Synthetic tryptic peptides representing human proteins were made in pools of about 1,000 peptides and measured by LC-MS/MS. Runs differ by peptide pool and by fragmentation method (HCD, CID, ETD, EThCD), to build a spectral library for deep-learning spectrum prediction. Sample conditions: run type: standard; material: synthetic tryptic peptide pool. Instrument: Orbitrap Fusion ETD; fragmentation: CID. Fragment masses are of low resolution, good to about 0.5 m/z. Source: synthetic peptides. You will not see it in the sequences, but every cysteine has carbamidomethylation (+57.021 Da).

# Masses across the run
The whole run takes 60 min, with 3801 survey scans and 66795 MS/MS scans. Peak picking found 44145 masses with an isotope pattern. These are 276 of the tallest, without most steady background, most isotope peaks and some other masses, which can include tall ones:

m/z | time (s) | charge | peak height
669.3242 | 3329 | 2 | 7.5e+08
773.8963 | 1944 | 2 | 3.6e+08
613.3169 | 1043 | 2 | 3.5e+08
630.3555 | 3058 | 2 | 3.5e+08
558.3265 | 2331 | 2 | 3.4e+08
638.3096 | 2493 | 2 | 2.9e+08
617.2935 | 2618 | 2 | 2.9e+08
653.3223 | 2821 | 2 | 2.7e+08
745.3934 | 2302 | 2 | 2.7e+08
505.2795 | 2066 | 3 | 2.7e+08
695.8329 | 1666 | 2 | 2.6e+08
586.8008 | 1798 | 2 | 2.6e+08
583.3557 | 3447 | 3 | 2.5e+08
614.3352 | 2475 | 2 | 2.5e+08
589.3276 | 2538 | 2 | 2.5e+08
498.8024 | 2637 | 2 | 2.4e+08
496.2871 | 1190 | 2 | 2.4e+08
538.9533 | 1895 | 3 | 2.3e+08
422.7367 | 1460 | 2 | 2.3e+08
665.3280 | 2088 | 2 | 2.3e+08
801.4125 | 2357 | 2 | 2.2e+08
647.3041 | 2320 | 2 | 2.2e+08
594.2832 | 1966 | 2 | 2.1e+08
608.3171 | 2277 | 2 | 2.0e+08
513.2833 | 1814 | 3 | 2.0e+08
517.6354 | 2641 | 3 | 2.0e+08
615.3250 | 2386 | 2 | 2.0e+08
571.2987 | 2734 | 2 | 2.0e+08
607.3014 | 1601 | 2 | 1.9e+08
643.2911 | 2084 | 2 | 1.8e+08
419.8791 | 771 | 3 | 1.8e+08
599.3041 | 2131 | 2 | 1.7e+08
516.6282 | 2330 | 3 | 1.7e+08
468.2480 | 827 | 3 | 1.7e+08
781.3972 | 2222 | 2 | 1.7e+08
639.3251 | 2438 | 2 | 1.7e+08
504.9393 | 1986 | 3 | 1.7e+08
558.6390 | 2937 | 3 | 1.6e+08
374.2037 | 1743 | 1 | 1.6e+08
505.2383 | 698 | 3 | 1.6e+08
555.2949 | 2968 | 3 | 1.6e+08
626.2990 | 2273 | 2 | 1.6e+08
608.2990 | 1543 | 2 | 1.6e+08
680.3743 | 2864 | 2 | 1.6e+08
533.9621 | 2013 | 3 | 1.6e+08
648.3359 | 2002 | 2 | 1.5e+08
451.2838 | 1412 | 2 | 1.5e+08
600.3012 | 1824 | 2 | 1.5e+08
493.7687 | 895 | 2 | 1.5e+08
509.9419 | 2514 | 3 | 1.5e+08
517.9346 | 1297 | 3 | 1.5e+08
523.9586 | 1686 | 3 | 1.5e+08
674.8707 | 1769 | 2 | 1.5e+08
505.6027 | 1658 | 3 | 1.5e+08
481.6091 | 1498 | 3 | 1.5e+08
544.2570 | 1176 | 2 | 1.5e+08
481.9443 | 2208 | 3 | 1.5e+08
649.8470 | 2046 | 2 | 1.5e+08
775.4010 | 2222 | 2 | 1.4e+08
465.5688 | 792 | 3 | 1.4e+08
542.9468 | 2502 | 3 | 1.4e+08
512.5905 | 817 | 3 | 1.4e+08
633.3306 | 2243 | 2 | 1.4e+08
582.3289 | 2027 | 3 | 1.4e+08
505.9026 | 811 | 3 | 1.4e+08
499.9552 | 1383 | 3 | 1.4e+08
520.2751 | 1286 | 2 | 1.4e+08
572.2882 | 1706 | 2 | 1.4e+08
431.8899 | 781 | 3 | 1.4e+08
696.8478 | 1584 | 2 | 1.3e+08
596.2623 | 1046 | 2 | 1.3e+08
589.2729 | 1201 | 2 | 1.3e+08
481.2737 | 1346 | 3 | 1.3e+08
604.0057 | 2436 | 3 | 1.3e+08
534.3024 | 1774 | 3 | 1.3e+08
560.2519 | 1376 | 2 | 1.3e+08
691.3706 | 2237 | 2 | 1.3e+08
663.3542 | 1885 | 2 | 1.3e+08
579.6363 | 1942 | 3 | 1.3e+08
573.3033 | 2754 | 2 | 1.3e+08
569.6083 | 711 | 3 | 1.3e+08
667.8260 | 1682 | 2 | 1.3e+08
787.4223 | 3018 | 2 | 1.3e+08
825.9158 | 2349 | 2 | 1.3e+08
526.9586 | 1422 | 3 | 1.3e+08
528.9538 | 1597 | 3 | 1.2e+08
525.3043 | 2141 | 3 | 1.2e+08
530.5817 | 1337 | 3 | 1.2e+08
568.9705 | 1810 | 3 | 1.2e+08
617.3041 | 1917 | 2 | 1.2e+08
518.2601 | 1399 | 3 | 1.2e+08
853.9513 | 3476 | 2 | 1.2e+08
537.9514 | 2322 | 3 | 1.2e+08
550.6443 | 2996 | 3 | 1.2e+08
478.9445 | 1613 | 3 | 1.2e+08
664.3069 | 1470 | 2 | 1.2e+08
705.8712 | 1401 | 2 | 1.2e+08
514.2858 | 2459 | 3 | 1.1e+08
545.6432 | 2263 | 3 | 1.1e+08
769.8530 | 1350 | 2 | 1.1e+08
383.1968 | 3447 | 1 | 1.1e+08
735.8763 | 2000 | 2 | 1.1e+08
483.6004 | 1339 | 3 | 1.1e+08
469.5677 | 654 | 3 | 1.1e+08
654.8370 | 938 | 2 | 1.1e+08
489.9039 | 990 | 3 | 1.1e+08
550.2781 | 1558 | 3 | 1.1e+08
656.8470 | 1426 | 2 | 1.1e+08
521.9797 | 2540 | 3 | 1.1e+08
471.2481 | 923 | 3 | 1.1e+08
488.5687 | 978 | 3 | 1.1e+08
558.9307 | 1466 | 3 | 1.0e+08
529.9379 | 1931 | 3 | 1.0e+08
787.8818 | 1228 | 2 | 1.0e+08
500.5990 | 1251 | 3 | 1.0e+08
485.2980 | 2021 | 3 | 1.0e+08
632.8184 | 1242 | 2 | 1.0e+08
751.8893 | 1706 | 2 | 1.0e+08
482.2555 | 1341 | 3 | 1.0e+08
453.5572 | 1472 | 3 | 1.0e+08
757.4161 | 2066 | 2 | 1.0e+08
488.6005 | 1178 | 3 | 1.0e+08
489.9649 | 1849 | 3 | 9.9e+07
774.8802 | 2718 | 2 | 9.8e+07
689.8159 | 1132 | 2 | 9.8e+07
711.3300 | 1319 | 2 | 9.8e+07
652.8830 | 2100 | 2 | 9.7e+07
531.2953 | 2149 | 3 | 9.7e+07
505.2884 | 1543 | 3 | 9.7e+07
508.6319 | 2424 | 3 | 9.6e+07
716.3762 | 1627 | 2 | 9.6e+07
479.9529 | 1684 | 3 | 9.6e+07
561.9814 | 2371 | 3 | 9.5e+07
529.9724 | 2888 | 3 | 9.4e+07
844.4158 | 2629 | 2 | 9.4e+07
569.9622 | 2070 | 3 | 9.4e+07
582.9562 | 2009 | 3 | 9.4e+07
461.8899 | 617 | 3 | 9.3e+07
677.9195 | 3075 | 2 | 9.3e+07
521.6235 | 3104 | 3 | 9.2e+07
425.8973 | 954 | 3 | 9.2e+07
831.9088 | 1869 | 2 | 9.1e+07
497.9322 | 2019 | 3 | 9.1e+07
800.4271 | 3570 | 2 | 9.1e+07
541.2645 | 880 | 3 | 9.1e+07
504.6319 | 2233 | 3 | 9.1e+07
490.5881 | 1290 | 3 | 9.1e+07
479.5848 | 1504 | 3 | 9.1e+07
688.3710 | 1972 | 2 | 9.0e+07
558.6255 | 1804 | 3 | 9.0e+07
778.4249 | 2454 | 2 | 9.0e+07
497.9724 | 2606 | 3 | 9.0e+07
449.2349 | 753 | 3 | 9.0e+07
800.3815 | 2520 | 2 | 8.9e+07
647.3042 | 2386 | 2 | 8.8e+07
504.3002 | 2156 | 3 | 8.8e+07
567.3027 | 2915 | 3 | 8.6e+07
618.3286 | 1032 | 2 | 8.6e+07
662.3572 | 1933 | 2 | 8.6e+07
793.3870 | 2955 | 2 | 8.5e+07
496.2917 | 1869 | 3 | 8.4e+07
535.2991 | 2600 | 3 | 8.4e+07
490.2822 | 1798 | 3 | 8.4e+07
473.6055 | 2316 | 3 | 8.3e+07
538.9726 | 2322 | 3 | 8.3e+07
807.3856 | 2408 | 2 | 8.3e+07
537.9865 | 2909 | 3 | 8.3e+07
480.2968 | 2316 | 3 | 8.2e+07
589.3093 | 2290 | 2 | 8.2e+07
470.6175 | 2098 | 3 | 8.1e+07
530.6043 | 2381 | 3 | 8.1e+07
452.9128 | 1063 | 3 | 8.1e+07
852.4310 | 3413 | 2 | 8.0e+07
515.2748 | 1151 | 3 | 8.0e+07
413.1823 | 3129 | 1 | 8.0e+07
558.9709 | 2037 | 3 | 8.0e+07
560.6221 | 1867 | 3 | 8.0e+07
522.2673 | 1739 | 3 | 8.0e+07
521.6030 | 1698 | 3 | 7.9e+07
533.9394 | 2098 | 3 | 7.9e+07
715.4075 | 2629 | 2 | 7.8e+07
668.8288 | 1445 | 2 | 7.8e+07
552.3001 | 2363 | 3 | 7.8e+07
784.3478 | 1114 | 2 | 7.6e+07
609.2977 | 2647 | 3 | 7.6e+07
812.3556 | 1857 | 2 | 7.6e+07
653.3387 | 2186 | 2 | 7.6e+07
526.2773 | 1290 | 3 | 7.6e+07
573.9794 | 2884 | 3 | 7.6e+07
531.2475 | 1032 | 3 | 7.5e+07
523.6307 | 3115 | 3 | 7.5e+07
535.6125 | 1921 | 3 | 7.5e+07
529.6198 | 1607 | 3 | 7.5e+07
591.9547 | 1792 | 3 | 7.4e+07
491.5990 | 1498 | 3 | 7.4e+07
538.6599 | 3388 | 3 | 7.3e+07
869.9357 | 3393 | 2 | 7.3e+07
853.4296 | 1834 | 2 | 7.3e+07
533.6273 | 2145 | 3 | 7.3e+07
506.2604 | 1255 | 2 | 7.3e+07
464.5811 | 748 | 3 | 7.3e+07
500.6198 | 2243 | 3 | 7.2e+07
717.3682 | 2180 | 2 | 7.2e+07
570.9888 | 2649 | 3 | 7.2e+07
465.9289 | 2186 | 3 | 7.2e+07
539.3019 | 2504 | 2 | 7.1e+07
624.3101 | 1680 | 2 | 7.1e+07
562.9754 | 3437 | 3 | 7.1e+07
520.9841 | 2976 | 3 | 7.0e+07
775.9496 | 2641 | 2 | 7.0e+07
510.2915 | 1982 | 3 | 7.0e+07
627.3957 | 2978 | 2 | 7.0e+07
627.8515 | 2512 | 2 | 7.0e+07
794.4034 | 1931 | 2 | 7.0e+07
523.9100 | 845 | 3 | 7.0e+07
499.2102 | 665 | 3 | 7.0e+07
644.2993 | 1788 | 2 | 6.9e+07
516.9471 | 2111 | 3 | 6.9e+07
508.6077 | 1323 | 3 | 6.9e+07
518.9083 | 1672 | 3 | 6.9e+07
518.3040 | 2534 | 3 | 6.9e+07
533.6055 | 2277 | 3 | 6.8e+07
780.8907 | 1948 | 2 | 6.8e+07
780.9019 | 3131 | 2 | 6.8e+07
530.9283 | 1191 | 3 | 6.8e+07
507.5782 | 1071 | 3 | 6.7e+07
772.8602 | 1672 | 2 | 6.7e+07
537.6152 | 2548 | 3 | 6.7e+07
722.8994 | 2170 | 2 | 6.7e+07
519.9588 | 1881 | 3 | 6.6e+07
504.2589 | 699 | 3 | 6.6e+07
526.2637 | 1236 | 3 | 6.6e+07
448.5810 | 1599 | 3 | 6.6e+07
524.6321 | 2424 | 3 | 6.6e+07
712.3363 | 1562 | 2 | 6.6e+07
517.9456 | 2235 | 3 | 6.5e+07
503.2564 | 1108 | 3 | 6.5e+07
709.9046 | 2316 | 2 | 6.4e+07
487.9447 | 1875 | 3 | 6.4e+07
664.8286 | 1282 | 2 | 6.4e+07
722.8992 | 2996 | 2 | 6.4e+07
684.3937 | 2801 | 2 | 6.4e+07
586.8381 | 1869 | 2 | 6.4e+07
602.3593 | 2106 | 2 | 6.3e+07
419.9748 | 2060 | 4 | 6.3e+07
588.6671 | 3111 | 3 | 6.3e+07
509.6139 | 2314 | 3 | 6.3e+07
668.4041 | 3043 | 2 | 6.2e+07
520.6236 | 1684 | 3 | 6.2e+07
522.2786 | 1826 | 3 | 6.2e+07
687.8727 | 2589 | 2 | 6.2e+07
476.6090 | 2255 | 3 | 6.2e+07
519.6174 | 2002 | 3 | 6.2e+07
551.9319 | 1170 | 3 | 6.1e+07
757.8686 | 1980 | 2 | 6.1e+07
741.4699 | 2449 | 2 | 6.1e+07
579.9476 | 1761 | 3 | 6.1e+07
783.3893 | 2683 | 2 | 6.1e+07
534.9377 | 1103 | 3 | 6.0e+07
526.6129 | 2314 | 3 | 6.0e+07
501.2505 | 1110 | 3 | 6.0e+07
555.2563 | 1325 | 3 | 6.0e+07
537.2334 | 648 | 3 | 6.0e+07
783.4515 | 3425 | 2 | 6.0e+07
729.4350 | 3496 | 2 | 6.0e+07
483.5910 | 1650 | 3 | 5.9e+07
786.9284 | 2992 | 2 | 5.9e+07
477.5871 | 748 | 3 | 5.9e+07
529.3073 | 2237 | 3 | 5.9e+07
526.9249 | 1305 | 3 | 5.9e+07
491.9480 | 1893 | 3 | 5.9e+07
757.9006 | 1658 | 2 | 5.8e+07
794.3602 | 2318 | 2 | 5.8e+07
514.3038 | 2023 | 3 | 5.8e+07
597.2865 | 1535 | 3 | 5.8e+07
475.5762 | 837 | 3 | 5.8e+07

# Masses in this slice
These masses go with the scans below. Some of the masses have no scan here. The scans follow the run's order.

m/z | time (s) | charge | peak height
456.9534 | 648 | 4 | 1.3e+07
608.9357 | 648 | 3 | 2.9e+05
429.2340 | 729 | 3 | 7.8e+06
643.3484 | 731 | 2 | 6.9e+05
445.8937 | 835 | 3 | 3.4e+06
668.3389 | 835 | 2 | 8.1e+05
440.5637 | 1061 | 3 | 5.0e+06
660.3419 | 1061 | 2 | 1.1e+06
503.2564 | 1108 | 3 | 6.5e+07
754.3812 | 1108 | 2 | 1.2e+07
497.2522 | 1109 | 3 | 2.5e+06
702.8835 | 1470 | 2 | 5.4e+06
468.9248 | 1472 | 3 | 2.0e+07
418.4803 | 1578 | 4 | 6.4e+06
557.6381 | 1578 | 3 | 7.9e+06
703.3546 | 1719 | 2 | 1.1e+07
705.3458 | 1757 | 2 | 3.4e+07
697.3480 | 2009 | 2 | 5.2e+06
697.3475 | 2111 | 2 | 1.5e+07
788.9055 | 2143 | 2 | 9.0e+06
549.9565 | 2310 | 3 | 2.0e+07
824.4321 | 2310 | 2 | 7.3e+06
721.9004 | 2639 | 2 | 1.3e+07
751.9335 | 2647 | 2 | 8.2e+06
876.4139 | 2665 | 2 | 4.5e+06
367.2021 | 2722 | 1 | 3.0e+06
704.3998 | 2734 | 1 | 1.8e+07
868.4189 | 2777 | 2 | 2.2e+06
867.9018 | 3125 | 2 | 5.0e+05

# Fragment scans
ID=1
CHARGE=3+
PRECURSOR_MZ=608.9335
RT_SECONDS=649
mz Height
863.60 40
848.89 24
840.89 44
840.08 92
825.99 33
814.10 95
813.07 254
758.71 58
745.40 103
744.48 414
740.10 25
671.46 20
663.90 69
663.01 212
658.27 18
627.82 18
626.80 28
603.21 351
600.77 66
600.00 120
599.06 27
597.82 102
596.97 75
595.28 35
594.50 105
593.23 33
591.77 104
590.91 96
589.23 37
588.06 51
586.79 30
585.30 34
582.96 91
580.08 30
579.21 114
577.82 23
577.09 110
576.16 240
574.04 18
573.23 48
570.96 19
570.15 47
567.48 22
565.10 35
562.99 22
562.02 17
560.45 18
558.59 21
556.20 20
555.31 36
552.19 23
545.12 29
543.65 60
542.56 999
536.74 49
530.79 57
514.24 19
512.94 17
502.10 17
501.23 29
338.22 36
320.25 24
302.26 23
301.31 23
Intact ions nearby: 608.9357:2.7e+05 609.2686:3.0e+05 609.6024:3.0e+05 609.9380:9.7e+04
What each peak is:
594.50: y9^2+
663.01: y10^2+ +H
744.48: y11^2+ +Y
813.07: y12^2+ +H
542.56: y12^3+
576.16: y13^3+ +T
338.22: b3 +VTH
501.23: b4 +Y
840.08: b13^2+
603.21: prec-H2O^3+
Proposed sequence: VTHYHCTRENCGYK (confidence 99%)

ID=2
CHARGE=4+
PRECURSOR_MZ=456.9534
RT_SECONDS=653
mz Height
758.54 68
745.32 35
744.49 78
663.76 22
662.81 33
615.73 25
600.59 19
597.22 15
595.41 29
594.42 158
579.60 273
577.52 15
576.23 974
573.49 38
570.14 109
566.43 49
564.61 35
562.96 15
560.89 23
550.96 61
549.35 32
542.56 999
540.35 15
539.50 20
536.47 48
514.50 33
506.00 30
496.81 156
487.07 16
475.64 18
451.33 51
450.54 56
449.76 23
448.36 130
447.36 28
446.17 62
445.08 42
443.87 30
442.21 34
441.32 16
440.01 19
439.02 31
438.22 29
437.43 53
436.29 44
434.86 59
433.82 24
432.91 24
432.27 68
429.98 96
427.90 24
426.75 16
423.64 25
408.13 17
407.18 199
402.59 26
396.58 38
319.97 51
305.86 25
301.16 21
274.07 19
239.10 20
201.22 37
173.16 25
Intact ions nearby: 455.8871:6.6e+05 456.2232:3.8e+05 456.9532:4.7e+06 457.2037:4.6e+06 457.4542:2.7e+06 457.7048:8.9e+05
The same neutral mass as scan 1, at another charge and at about the same time. The peaks in common include that scan's y9^2+, y10^2+, y12^3+ and y13^3+.
What each peak is:
594.42: y9^2+
662.81: y10^2+ +H
496.81: y11^3+ +Y
542.56: y12^3+ +H
576.23: y13^3+ +T
201.22: b2 +VT
570.14: y13-H2O^3+
173.16: a2
Proposed sequence: VTHYHCTRENCGYK (confidence 99%)

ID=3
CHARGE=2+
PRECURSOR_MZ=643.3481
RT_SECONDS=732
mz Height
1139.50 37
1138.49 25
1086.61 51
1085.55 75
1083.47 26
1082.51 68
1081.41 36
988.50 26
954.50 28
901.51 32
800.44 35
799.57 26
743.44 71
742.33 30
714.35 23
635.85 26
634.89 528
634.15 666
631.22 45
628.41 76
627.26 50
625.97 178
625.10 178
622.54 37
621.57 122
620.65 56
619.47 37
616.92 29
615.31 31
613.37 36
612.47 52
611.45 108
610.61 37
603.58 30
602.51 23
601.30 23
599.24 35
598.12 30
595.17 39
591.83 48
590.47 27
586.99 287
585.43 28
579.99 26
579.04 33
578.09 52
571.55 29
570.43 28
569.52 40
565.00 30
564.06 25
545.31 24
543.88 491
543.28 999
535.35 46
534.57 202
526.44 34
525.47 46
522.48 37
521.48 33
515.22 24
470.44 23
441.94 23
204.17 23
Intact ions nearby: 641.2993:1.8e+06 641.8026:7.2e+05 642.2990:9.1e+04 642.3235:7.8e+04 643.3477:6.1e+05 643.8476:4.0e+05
What each peak is:
204.17: y2 +GK
543.28: y6
800.44: y8 +RT
901.51: y9 +T
988.50: y10 +S
1085.55: y11 +P
586.99: y12^2+ +S
743.44: b7
954.50: b10 +PGG
1082.51: b11 +Q
1139.50: b12 +G
627.26: y7-NH3
534.57: y11-H2O^2+
625.10: b6-NH3
634.15: prec-H2O^2+
1083.47: b11 13C
1086.61: y11 13C
Proposed sequence: ISPSTRTPGGQGK (confidence 99%)

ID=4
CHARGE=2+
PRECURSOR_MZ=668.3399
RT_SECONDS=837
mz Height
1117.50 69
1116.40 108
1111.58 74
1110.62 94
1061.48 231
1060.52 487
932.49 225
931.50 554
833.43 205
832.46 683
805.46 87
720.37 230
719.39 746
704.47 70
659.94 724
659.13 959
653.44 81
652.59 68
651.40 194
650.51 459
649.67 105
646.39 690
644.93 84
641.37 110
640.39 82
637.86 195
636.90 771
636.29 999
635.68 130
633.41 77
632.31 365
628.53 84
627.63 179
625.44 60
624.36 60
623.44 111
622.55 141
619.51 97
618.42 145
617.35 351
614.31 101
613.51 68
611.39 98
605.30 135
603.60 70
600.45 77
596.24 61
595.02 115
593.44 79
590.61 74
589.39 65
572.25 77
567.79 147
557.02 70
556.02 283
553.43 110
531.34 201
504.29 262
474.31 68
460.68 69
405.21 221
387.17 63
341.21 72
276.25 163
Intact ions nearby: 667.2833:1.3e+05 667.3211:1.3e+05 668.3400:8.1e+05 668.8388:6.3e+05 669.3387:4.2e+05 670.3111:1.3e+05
What each peak is:
474.31: y4
531.34: y5 +G
632.31: y6 +T
719.39: y7 +S
832.46: y8 +L
931.50: y9 +V
1060.52: y10 +E
595.02: y11^2+ +K
276.25: b2 +M(ox)K
405.21: b3 +E
504.29: b4 +V
617.35: b5 +L
704.47: b6 +S
805.46: b7 +T
614.31: y6-H2O
387.17: b3-H2O
600.45: b5-NH3
589.39: a5
659.13: prec-H2O^2+
618.42: b5 13C
633.41: y6 13C
720.37: y7 13C
833.43: y8 13C
932.49: y9 13C
1061.48: y10 13C
Proposed sequence: M(ox)KEVLSTGQGNR (confidence 99%)

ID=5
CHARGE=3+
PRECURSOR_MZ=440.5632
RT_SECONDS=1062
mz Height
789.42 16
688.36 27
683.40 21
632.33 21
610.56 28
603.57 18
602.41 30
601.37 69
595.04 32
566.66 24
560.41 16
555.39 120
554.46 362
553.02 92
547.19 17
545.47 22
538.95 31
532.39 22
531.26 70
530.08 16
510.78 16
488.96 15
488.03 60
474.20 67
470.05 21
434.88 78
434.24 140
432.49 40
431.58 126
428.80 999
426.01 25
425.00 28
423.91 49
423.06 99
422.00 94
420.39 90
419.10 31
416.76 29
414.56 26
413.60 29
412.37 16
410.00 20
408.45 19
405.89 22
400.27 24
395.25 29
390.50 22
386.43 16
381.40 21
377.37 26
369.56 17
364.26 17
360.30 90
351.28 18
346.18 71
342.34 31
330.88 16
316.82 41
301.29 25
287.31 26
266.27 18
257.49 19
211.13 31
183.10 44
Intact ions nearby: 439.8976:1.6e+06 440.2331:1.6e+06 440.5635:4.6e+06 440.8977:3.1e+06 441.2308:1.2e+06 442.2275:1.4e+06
Relative to scan 4, this peptide measures about 16.00 Da lighter. The peaks in common include that scan's y4, y5 and y6. Moved by the same mass: that scan's b5 to 601.37, b6 to 688.36, b7 to 789.42.
What each peak is:
346.18: y3 +GNR
474.20: y4 +Q
531.26: y5 +G
632.33: y6 +T
316.82: y6^2+
360.30: y7^2+ +S
416.76: y8^2+ +L
601.37: b5
688.36: b6 +S
789.42: b7 +T
395.25: b7^2+
532.39: y5 13C
602.41: b5 13C
Proposed sequence: MKEVLSTGQGNR (confidence 99%)

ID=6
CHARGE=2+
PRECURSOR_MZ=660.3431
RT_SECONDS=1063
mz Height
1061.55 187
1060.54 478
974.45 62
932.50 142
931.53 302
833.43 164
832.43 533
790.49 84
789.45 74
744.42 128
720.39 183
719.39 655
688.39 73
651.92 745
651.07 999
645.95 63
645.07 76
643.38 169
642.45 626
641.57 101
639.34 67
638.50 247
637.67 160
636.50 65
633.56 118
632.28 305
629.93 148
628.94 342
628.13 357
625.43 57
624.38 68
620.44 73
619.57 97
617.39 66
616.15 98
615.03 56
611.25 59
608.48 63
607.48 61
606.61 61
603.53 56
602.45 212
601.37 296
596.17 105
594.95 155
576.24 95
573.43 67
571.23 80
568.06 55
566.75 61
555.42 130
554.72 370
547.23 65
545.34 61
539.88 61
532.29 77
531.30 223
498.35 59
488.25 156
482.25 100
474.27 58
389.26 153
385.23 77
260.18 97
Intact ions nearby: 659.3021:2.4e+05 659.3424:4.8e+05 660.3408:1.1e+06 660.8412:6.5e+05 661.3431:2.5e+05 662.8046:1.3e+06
The same neutral mass as scan 5, in a different charge state and at about the same time. The peaks in common include that scan's b5, b6, b7, y4, y5 and y6.
What each peak is:
474.27: y4
531.30: y5 +G
632.28: y6 +T
719.39: y7 +S
832.43: y8 +L
931.53: y9 +V
1060.54: y10 +E
594.95: y11^2+ +K
260.18: b2 +MK
389.26: b3 +E
488.25: b4 +V
601.37: b5 +L
688.39: b6 +S
789.45: b7 +T
974.45: b9 +GQ
651.07: prec-H2O^2+
532.29: y5 13C
720.39: y7 13C
833.43: y8 13C
932.50: y9 13C
1061.55: y10 13C
Proposed sequence: MKEVLSTGQGNR (confidence 99%)

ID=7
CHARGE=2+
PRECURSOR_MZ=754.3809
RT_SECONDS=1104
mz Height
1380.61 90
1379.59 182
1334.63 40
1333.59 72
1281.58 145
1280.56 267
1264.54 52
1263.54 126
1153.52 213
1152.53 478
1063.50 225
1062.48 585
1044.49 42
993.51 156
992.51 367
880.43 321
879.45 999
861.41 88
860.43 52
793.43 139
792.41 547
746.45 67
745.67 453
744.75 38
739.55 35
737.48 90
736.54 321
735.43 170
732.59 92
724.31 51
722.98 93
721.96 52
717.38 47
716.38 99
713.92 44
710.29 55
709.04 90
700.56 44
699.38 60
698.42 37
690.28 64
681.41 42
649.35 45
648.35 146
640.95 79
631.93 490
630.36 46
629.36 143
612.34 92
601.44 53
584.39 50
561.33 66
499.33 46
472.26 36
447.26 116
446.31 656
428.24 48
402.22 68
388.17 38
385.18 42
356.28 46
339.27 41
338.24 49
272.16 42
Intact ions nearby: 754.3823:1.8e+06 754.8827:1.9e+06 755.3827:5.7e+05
What each peak is:
446.31: y4
561.33: y5 +D
648.35: y6 +S
735.43: y7 +S
792.41: y8 +G
879.45: y9 +S
992.51: y10 +L
1152.53: y11 +C
1280.56: y12 +Q
640.95: y12^2+
1379.59: y13 +V
690.28: y13^2+
356.28: b3 +KVQ
629.36: b5 +CL
716.38: b6 +S
860.43: b8 +GS
1062.48: b10 +SD
1333.59: b13 +GTI
428.24: y4-H2O
861.41: y9-H2O
1263.54: y12-NH3
631.93: y12-H2O^2+
338.24: b3-H2O
499.33: b4-NH3
612.34: b5-NH3
698.42: b6-H2O
699.38: b6-NH3
1044.49: b10-H2O
601.44: a5
745.67: prec-H2O^2+
447.26: y4 13C
649.35: y6 13C
793.43: y8 13C
880.43: y9 13C
993.51: y10 13C
1063.50: b10 13C
1153.52: y11 13C
1264.54: y12-NH3 13C
1281.58: y12 13C
1334.63: b13 13C
1380.61: y13 13C
Proposed sequence: KVQCLSGSSDGTIR (confidence 99%)

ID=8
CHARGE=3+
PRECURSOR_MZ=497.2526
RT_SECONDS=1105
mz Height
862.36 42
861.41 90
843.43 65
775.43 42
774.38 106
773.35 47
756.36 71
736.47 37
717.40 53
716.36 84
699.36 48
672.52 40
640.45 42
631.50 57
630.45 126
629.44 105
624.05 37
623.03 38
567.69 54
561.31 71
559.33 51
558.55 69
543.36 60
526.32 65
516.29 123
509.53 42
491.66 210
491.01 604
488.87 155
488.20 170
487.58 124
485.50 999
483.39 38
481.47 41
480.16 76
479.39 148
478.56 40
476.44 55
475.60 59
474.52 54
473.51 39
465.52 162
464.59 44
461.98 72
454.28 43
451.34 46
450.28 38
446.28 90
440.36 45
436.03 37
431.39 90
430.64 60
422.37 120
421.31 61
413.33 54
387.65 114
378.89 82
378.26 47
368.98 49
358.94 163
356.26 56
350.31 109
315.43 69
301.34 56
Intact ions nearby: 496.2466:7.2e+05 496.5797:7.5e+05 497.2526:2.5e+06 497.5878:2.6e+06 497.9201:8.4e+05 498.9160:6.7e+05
What each peak is:
446.28: y4
543.36: y5 +D(-h2o)
630.45: y6 +S
774.38: y8 +GS
861.41: y9 +S
431.39: y9^2+
487.58: y10^2+ +L
356.26: b3 +KVQ
516.29: b4 +C
629.44: b5 +L
716.36: b6 +S
358.94: b6^2+
773.35: b7 +G
526.32: y5-NH3
387.65: y8^2+ or b7^2+
491.01: prec-H2O^3+
631.50: y6 13C
775.43: y8 13C
862.36: y9 13C
Proposed sequence: KVQCLSGSSD(-h2o)GTIR (confidence 45%) / KVQCLSGSS(-h2o)DGTIR (confidence 35%) / KVQCLSGSSDGT(-h2o)IR (confidence 5%)

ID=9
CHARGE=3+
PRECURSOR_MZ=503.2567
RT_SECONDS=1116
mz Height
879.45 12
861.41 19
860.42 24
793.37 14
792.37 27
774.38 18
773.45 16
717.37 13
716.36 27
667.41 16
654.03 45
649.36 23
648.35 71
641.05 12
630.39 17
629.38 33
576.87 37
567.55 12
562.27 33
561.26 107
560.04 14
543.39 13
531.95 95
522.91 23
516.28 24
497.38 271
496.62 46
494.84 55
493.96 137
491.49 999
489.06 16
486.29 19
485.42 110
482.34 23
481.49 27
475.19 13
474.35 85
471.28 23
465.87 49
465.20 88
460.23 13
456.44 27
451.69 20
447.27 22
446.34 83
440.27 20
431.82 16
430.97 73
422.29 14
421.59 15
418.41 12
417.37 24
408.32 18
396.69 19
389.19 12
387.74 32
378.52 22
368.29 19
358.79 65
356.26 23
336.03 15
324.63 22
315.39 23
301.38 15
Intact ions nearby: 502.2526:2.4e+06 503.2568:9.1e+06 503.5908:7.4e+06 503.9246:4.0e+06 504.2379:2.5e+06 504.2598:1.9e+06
Same neutral mass as scan 7, in a different charge state and at about the same time. Shared peaks include scan 7's b3, b5, b6, b8, y4, y5, y6 and y8.
What each peak is:
446.34: y4
561.26: y5 +D
648.35: y6 +S
324.63: y6^2+
792.37: y8 +GS
576.87: y11^2+ +CLS
356.26: b3 +KVQ
516.28: b4 +C
629.38: b5 +L
716.36: b6 +S
358.79: b6^2+
860.42: b8 +GS
474.35: b9^2+ +S
531.95: b10^2+ +D
465.20: b9-H2O^2+
447.27: y4 13C
562.27: y5 13C
630.39: b5 13C
649.36: y6 13C
717.37: b6 13C
793.37: y8 13C
Proposed sequence: KVQCLSGSSDGTIR (confidence 99%)

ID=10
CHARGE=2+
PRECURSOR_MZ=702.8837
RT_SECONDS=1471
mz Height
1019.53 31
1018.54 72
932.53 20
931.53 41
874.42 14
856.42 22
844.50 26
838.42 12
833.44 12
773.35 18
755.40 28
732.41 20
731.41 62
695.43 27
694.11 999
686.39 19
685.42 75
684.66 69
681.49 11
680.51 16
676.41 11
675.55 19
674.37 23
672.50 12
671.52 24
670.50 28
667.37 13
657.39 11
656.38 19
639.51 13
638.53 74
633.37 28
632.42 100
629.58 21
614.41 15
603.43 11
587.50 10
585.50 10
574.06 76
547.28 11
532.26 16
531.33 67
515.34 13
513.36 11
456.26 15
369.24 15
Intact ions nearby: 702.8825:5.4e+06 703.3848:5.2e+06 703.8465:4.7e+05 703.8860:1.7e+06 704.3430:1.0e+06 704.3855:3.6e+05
What each peak is:
531.33: y5
632.42: y6 +T
731.41: y7 +V
844.50: y8 +L
931.53: y9 +S
1018.54: y10 +S
574.06: y11^2+ +K
638.53: y12^2+ +E
674.37: b6
755.40: b7-H2O
856.42: b8-H2O
694.11: prec-H2O^2+
532.26: y5 13C
633.37: y6 13C
732.41: y7 13C
932.53: y9 13C
1019.53: y10 13C
Proposed sequence: EEKSSLVTPSISK (confidence 99%)

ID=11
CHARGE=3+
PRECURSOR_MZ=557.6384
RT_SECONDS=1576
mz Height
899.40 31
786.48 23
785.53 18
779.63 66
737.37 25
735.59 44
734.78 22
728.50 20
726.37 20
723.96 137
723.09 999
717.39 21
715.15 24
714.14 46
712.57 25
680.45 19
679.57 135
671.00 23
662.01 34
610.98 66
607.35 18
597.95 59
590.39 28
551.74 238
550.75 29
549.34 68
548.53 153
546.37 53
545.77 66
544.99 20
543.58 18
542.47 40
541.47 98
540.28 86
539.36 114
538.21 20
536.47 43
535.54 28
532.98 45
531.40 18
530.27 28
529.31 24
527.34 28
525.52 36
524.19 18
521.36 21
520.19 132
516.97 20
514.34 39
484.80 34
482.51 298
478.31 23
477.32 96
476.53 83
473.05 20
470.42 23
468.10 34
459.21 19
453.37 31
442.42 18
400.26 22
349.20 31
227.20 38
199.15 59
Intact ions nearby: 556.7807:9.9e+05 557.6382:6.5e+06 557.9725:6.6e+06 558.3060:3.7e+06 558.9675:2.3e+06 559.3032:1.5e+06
What each peak is:
349.20: y3 +SSR
477.32: y4 +Q
737.37: y6 +FL
610.98: y10^2+
679.57: y11^2+ +H
723.09: y12^2+ +S
482.51: y12^3+
779.63: y13^2+ +L
520.19: y13^3+
227.20: b2 +LL
541.47: b9^2+
597.95: b10^2+ +L
662.01: b11^2+ +Q
199.15: a2
551.74: prec-H2O^3+
478.31: y4 13C
Proposed sequence: LLSHRPTEFLQSSR (confidence 99%)

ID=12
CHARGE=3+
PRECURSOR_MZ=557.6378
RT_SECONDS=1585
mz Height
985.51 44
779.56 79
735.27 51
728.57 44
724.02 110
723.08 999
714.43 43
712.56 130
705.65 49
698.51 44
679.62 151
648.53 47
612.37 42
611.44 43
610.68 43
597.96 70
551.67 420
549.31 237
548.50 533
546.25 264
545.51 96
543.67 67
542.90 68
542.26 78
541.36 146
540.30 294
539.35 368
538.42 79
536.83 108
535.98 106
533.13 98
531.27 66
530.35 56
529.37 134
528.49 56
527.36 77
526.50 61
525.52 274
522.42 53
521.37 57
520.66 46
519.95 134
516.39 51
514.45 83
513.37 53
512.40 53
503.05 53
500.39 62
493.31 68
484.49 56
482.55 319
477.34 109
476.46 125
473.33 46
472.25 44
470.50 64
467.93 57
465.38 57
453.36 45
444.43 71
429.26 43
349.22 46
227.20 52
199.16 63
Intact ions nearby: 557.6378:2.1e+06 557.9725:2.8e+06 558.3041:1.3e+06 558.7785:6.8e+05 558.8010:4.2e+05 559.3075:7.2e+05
Same precursor as scan 11 and at about the same time. Recurring here: scan 11's b2, b10^2+, y3, y11^2+, y12^2+, y12^3+, y13^2+ and y13^3+.
What each peak is:
349.22: y3 +SSR
484.49: y8^2+
533.13: y9^2+ +P
679.62: y11^2+ +HR
723.08: y12^2+ +S
482.55: y12^3+
779.56: y13^2+ +L
519.95: y13^3+
227.20: b2 +LL
467.93: b8^2+
597.96: b10^2+ +FL
199.16: a2
551.67: prec-H2O^3+
Proposed sequence: LLSHRPTEFLQSSR (confidence 99%)

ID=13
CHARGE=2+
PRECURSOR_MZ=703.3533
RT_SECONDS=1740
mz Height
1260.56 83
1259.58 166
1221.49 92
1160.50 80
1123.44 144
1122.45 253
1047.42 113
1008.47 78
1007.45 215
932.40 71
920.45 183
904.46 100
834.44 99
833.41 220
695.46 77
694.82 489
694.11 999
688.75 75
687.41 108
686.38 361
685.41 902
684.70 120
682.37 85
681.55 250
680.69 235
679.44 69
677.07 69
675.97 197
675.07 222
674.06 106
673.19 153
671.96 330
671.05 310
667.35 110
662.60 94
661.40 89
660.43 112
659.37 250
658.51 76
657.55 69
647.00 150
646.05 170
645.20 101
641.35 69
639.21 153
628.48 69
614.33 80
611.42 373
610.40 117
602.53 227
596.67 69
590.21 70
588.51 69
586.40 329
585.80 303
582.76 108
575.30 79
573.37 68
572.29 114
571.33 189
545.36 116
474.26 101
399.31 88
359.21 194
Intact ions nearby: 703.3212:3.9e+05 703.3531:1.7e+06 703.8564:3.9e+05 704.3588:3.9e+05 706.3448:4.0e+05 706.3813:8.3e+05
What each peak is:
359.21: y3 +LVK
474.26: y4 +D
545.36: y5 +A
833.41: y7 +CQ
920.45: y8 +S
1007.45: y9 +S
1122.45: y10 +D
1221.49: y11 +V
611.42: y11^2+
399.31: b4
932.40: b9
1047.42: b10 +D
1160.50: b11 +L
1259.58: b12 +V
694.11: prec-H2O^2+
834.44: y7 13C
1008.47: y9 13C
1123.44: y10 13C
1260.56: b12 13C
Proposed sequence: LAVDSSCQADLVK (confidence 99%)

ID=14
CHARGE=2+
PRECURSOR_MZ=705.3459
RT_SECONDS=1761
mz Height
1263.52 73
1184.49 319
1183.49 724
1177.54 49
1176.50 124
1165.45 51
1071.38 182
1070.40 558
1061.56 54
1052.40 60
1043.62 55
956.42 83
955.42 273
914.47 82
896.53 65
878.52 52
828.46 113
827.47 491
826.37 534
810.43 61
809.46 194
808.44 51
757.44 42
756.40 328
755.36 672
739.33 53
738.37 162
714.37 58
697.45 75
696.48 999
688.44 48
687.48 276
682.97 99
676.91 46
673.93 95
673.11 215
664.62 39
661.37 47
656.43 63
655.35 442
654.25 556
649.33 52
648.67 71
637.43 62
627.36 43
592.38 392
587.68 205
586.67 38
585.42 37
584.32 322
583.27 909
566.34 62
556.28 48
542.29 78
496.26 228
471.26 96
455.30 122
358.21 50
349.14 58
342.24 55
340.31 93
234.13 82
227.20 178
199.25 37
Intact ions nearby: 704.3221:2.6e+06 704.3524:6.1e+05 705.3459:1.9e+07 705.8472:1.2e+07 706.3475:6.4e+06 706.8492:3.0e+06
What each peak is:
234.13: y2 +SK
349.14: y3 +D
496.26: y4 +M(ox)
583.27: y5 +S
654.25: y6 +A
755.36: y7 +T
826.37: y8 +A
955.42: y9 +E
1070.40: y10 +D
1183.49: y11 +L
592.38: y11^2+
227.20: b2 +IL
340.31: b3 +L
455.30: b4 +D
914.47: b9
1061.56: b10 +M(ox)
1176.50: b11 +D
1263.52: b12 +S
808.44: y8-H2O
1052.40: y10-H2O
1165.45: y11-H2O
566.34: b5-H2O
637.43: b6-H2O
738.37: b7-H2O
809.46: b8-H2O
896.53: b9-H2O
1043.62: b10-H2O
199.25: a2
556.28: a5
627.36: a6
696.48: prec-H2O^2+
739.33: b7-H2O 13C
956.42: y9 13C
1071.38: y10 13C
1177.54: b11 13C
1184.49: y11 13C
Proposed sequence: ILLDEATASM(ox)DSK (confidence 99%)

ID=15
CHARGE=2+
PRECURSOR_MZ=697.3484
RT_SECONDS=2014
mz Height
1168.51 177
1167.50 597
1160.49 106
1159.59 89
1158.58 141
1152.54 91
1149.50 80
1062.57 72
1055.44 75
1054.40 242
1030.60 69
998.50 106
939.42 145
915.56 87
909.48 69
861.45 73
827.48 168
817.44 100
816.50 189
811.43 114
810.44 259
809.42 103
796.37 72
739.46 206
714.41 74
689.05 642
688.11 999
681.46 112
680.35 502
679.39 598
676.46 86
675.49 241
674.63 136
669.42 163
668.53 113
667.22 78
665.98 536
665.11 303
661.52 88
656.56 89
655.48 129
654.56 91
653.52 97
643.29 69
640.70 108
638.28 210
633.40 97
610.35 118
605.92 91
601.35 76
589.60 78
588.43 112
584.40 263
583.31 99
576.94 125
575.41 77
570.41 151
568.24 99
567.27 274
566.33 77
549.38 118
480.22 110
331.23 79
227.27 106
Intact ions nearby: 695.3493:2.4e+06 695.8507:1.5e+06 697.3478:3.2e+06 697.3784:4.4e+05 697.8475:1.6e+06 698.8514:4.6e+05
Relative to scan 14, this peptide measures about 16.00 Da lighter. The peaks in common include that scan's b2. Moved by the same mass: that scan's b11 to 1160.49, y4 to 480.22, y5 to 567.27, y6 to 638.28, y8 to 810.44.
What each peak is:
480.22: y4
567.27: y5 +S
638.28: y6 +A
810.44: y8 +AT
939.42: y9 +E
1054.40: y10 +D
1167.50: y11 +L
227.27: b2 +IL
584.40: b5 +LDE
655.48: b6 +A
827.48: b8 +TA
1160.49: b11 +SMD
331.23: y3-H2O
1149.50: y11-H2O
575.41: y11-H2O^2+
566.33: b5-H2O
809.42: b8-H2O
739.46: y7 or b7-NH3
688.11: prec-H2O^2+
568.24: y5 13C
811.43: y8 13C
1055.44: y10 13C
1168.51: y11 13C
Proposed sequence: ILLDEATASMDSK (confidence 99%)

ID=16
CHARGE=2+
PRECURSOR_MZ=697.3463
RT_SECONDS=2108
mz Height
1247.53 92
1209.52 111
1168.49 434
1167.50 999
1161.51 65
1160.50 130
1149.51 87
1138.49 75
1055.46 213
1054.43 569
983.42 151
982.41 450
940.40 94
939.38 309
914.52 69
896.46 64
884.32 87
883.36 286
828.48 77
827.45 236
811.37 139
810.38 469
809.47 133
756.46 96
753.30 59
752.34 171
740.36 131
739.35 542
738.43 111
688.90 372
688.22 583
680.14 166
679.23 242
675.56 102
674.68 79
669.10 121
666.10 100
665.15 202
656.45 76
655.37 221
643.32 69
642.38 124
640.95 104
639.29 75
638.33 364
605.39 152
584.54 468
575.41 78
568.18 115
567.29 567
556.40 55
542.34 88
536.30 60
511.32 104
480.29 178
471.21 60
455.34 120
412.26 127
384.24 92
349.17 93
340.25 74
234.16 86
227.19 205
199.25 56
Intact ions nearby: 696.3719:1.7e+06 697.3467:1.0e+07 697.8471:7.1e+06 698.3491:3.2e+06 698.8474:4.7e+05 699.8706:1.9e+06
The same precursor as scan 15, but 2 min later. Shared peaks include that scan's b11, y4, y5, y6, y8, y9, y10 and y11.
What each peak is:
234.16: y2 +SK
349.17: y3 +D
480.29: y4 +M
567.29: y5 +S
638.33: y6 +A
739.35: y7 +T
810.38: y8 +A
939.38: y9 +E
1054.43: y10 +D
1167.50: y11 +L
640.95: y12^2+ +L
227.19: b2 +IL
340.25: b3 +L
455.34: b4 +D
655.37: b6 +EA
756.46: b7 +T
827.45: b8 +A
914.52: b9 +S
1160.50: b11 +MD
1247.53: b12 +S
1149.51: y11-H2O
575.41: y11-H2O^2+
738.43: b7-H2O
809.47: b8-H2O
896.46: b9-H2O
199.25: a2
556.40: a5
584.54: y11^2+ or b5
688.22: prec-H2O^2+
568.18: y5 13C
639.29: y6 13C
656.45: b6 13C
740.36: y7 13C
811.37: y8 13C
828.48: b8 13C
940.40: y9 13C
1055.46: y10 13C
1161.51: b11 13C
1168.49: y11 13C
Proposed sequence: ILLDEATASMDSK (confidence 99%)

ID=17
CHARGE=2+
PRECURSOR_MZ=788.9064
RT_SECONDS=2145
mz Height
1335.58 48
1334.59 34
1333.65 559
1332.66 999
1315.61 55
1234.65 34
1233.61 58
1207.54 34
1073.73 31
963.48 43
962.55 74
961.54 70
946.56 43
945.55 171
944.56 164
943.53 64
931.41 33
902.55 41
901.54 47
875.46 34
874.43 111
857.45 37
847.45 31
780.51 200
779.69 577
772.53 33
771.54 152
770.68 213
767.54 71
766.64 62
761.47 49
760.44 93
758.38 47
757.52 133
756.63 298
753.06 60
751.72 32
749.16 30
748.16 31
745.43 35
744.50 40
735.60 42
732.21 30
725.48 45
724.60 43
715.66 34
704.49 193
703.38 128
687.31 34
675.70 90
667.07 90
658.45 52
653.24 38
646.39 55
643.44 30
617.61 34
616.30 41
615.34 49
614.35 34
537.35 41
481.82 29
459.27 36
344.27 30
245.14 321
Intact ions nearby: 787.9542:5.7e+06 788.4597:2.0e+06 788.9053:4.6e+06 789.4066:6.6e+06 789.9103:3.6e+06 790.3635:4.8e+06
What each peak is:
245.14: y2 +PE
344.27: y3 +V
703.38: y6 +PDF
931.41: y8 +NN
1207.54: y10 +YI
1335.58: y11 +K
646.39: b5
760.44: b6 +N
874.43: b7 +N
1233.61: b10 +PDF
1332.66: b11 +V
667.07: b11^2+
857.45: b7-NH3
1315.61: b11-NH3
943.53: a8
779.69: prec-H2O^2+
761.47: b6 13C
875.46: b7 13C
1234.65: b10 13C
1333.65: b11 13C
Proposed sequence: LQKYINNPDFVPE (confidence 99%)

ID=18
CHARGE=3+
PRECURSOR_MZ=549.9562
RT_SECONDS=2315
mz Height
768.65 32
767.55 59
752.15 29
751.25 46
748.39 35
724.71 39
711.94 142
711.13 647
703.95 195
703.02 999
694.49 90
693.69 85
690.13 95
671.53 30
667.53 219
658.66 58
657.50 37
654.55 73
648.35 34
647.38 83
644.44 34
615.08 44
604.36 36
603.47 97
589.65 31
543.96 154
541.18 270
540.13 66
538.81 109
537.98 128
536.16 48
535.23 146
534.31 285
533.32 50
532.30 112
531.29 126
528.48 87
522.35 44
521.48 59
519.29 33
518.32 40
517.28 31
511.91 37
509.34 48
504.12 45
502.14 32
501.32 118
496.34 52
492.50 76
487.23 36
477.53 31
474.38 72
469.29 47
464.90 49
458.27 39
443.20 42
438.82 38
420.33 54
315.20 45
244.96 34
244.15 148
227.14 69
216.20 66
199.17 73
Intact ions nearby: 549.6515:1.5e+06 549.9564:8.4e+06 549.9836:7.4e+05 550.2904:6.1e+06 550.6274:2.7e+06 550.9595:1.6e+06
What each peak is:
420.33: y3 +LCK
534.31: y4 +N
647.38: y5 +L
748.39: y6 +T
603.47: y10^2+
667.53: y11^2+ +Q
703.02: y12^2+ +A
531.29: y13^3+ +W
244.15: b2 +GW
315.20: b3 +A
443.20: b4 +Q
657.50: b6 +LT
501.32: b9^2+ +DKT
537.98: y9-H2O^2+
543.96: prec-H2O^3+
648.35: y5 13C
Proposed sequence: GWAQLTDKTLNLCK (confidence 99%)

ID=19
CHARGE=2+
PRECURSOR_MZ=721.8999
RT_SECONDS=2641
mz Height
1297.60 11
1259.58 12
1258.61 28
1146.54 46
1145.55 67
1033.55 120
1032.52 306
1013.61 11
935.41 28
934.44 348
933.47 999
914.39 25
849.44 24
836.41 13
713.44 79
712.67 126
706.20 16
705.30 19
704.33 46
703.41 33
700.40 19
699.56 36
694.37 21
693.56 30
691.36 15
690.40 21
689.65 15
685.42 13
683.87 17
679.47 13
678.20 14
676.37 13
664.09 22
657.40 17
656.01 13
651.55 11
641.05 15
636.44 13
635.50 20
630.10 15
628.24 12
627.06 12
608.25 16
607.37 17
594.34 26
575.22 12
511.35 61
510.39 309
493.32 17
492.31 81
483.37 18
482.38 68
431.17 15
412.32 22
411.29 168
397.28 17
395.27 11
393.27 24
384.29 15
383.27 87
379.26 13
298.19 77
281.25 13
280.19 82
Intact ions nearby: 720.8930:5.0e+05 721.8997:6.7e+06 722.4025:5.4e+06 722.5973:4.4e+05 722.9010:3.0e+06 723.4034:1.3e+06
What each peak is:
594.34: y5
933.47: y8 +PLE
1032.52: y9 +V
1145.55: y10 +I
1258.61: y11 +L
298.19: b3 +PSL
411.29: b4 +I
510.39: b5 +V
849.44: b8 +PLE
280.19: b3-H2O
393.27: b4-H2O
492.31: b5-H2O
703.41: b7-NH3
383.27: a4
482.38: a5
712.67: prec-H2O^2+
412.32: b4 13C
493.32: b5-H2O 13C
511.35: b5 13C
934.44: y8 13C
1033.55: y9 13C
1146.54: y10 13C
1259.58: y11 13C
Proposed sequence: PSLIVPLESQMTK (confidence 99%)

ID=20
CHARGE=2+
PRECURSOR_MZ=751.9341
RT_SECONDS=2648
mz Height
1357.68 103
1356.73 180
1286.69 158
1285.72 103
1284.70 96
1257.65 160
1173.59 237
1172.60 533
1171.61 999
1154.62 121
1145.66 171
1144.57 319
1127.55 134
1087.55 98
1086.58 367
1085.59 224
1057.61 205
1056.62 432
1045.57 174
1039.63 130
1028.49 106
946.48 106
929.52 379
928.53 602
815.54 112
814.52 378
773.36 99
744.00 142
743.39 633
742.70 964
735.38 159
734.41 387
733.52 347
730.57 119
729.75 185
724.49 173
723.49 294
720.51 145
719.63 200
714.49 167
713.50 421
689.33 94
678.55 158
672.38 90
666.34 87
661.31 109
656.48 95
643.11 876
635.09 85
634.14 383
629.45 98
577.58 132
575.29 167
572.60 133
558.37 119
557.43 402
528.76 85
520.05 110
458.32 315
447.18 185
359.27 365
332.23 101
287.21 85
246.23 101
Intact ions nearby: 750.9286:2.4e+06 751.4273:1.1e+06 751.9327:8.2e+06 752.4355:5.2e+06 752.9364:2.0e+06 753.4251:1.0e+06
What each peak is:
246.23: y2 +VK
359.27: y3 +L
458.32: y4 +V
557.43: y5 +V
656.48: y6 +V
713.50: y7 +G
814.52: y8 +T
928.53: y9 +N
1056.62: y10 +Q
528.76: y10^2+
1171.61: y11 +D
1284.70: y12 +I
643.11: y12^2+
678.55: y13^2+ +A
332.23: b3 +FAI
447.18: b4 +D
575.29: b5 +Q
689.33: b6 +N
946.48: b9 +TGV
1045.57: b10 +V
1144.57: b11 +V
1257.65: b12 +L
1356.73: b13 +V
1039.63: y10-NH3
1154.62: y11-NH3
672.38: b6-NH3
773.36: b7-NH3
1028.49: b10-NH3
1127.55: b11-NH3
661.31: a6
742.70: prec-H2O^2+
558.37: y5 13C
714.49: y7 13C
815.54: y8 13C
929.52: y9 13C
1057.61: y10 13C
1145.66: b11 13C
1172.60: y11 13C
1357.68: b13 13C
Proposed sequence: FAIDQNTGVVVLVK (confidence 99%)

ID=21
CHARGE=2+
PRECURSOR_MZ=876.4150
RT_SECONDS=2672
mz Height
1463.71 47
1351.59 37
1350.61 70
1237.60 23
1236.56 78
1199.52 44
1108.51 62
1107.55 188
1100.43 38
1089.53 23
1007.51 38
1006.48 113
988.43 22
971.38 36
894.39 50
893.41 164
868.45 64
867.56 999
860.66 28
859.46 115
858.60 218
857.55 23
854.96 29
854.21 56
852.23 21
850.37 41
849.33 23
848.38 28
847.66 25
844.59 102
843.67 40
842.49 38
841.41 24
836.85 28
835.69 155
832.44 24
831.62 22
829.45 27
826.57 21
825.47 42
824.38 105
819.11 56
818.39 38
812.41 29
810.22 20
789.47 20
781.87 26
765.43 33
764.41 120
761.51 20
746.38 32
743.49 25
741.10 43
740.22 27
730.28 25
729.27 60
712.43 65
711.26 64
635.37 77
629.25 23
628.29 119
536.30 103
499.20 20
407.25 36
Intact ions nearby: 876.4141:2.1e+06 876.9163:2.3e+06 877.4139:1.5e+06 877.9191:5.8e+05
What each peak is:
407.25: y3 +M(ox)LK
536.30: y4 +E
635.37: y5 +V
764.41: y6 +E
893.41: y7 +E
1006.48: y8 +L
1107.55: y9 +T
1236.56: y10 +E
1350.61: y11 +N
1463.71: y12 +L
812.41: y13^2+ +C
988.43: b8
499.20: b4-NH3
628.29: b5-NH3
729.27: b6-NH3
841.41: b7-H2O
971.38: b8-NH3
1100.43: b9-NH3
1199.52: b10-NH3
867.56: prec-H2O^2+
629.25: b5-NH3 13C
730.28: b6-NH3 13C
765.43: y6 13C
894.39: y7 13C
1007.51: y8 13C
1108.51: y9 13C
1237.60: y10 13C
1351.59: y11 13C
Proposed sequence: QCLNETLEEVEM(ox)LK (confidence 99%)

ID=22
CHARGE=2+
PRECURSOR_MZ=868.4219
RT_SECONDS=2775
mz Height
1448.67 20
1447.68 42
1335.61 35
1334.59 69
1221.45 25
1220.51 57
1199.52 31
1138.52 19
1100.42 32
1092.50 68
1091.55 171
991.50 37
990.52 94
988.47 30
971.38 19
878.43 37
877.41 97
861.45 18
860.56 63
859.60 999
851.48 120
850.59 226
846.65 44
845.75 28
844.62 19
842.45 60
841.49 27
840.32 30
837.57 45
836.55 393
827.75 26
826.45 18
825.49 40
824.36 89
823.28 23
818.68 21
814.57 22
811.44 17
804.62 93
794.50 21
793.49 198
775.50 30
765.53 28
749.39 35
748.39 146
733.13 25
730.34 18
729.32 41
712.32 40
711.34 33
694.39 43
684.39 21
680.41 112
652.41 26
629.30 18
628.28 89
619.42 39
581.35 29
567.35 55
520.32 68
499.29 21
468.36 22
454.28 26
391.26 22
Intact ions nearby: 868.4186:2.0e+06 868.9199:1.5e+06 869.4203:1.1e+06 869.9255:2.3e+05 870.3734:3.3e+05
Relative to scan 21, this peptide measures about 15.99 Da lighter. Shared peaks include that scan's b8. Moved by the same mass: that scan's y3 to 391.26, y4 to 520.32, y5 to 619.42, y6 to 748.39, y7 to 877.41.
What each peak is:
391.26: y3 +MLK
520.32: y4 +E
619.42: y5 +V
748.39: y6 +E
877.41: y7 +E
990.52: y8 +L
1091.55: y9 +T
1220.51: y10 +E
1334.59: y11 +N
1447.68: y12 +L
804.62: y13^2+ +C
988.47: b8
499.29: b4-NH3
628.28: b5-NH3
729.32: b6-NH3
842.45: b7-NH3
971.38: b8-NH3
1100.42: b9-NH3
1199.52: b10-NH3
859.60: prec-H2O^2+
629.30: b5-NH3 13C
749.39: y6 13C
878.43: y7 13C
991.50: y8 13C
1092.50: y9 13C
1221.45: y10 13C
1335.61: y11 13C
Proposed sequence: QCLNETLEEVEMLK (confidence 90%)

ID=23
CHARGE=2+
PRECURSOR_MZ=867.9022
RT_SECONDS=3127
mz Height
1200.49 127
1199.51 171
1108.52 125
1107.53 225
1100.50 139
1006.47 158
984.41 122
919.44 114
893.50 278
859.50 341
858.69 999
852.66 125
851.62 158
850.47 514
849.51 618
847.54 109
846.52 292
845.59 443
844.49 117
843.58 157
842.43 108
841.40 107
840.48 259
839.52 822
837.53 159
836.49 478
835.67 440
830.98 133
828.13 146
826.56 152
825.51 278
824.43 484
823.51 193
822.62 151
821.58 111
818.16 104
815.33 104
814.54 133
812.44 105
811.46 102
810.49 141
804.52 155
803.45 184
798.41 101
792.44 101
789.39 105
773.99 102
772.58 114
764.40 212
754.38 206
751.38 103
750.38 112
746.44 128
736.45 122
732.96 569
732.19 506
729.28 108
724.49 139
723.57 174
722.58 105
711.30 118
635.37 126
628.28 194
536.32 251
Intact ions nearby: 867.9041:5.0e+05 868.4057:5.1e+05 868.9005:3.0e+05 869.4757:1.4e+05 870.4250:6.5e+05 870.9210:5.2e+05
Compared with scan 21, the neutral mass is about 17.03 Da lighter. The peaks in common include scan 21's y4, y5, y6, y7, y8, y9 and y13^2+.
What each peak is:
536.32: y4
635.37: y5 +V
764.40: y6 +E
893.50: y7 +E
1006.47: y8 +L
1107.53: y9 +T
812.44: y13^2+
628.28: b5
729.28: b6 +T
842.43: b7 +L
1100.50: b9 +EE
1199.51: b10 +V
746.44: y6-H2O
711.30: b6-H2O
824.43: b7-H2O
858.69: prec-H2O^2+
825.51: b7-H2O 13C
1108.52: y9 13C
1200.49: b10 13C
Proposed sequence: (pyro)-QCLNETLEEVEM(ox)LK (confidence 99%)

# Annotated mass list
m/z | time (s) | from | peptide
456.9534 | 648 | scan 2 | VTHYHCTRENCGYK
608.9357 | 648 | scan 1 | VTHYHCTRENCGYK
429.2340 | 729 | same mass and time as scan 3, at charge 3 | ISPSTRTPGGQGK
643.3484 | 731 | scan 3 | ISPSTRTPGGQGK
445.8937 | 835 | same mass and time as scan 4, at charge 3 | M(ox)KEVLSTGQGNR
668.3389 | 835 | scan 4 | M(ox)KEVLSTGQGNR
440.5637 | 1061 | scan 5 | MKEVLSTGQGNR
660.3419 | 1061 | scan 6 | MKEVLSTGQGNR
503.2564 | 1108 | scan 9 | KVQCLSGSSDGTIR
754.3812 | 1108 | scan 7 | KVQCLSGSSDGTIR
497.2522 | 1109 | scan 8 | KVQCLSGSSD(-h2o)GTIR (site uncertain)
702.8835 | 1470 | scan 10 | EEKSSLVTPSISK
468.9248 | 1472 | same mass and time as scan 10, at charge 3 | EEKSSLVTPSISK
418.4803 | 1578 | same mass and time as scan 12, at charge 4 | LLSHRPTEFLQSSR
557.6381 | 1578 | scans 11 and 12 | LLSHRPTEFLQSSR
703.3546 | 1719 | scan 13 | LAVDSSCQADLVK
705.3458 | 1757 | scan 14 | ILLDEATASM(ox)DSK
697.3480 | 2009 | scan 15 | ILLDEATASMDSK
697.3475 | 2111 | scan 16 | ILLDEATASMDSK
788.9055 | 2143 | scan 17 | LQKYINNPDFVPE
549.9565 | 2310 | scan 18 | GWAQLTDKTLNLCK
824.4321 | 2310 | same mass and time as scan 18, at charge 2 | GWAQLTDKTLNLCK
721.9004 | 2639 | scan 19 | PSLIVPLESQMTK
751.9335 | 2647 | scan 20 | FAIDQNTGVVVLVK
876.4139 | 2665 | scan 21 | QCLNETLEEVEM(ox)LK
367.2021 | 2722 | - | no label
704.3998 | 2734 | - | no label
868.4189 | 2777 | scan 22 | QCLNETLEEVEMLK
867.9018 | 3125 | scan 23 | (pyro)-QCLNETLEEVEM(ox)LK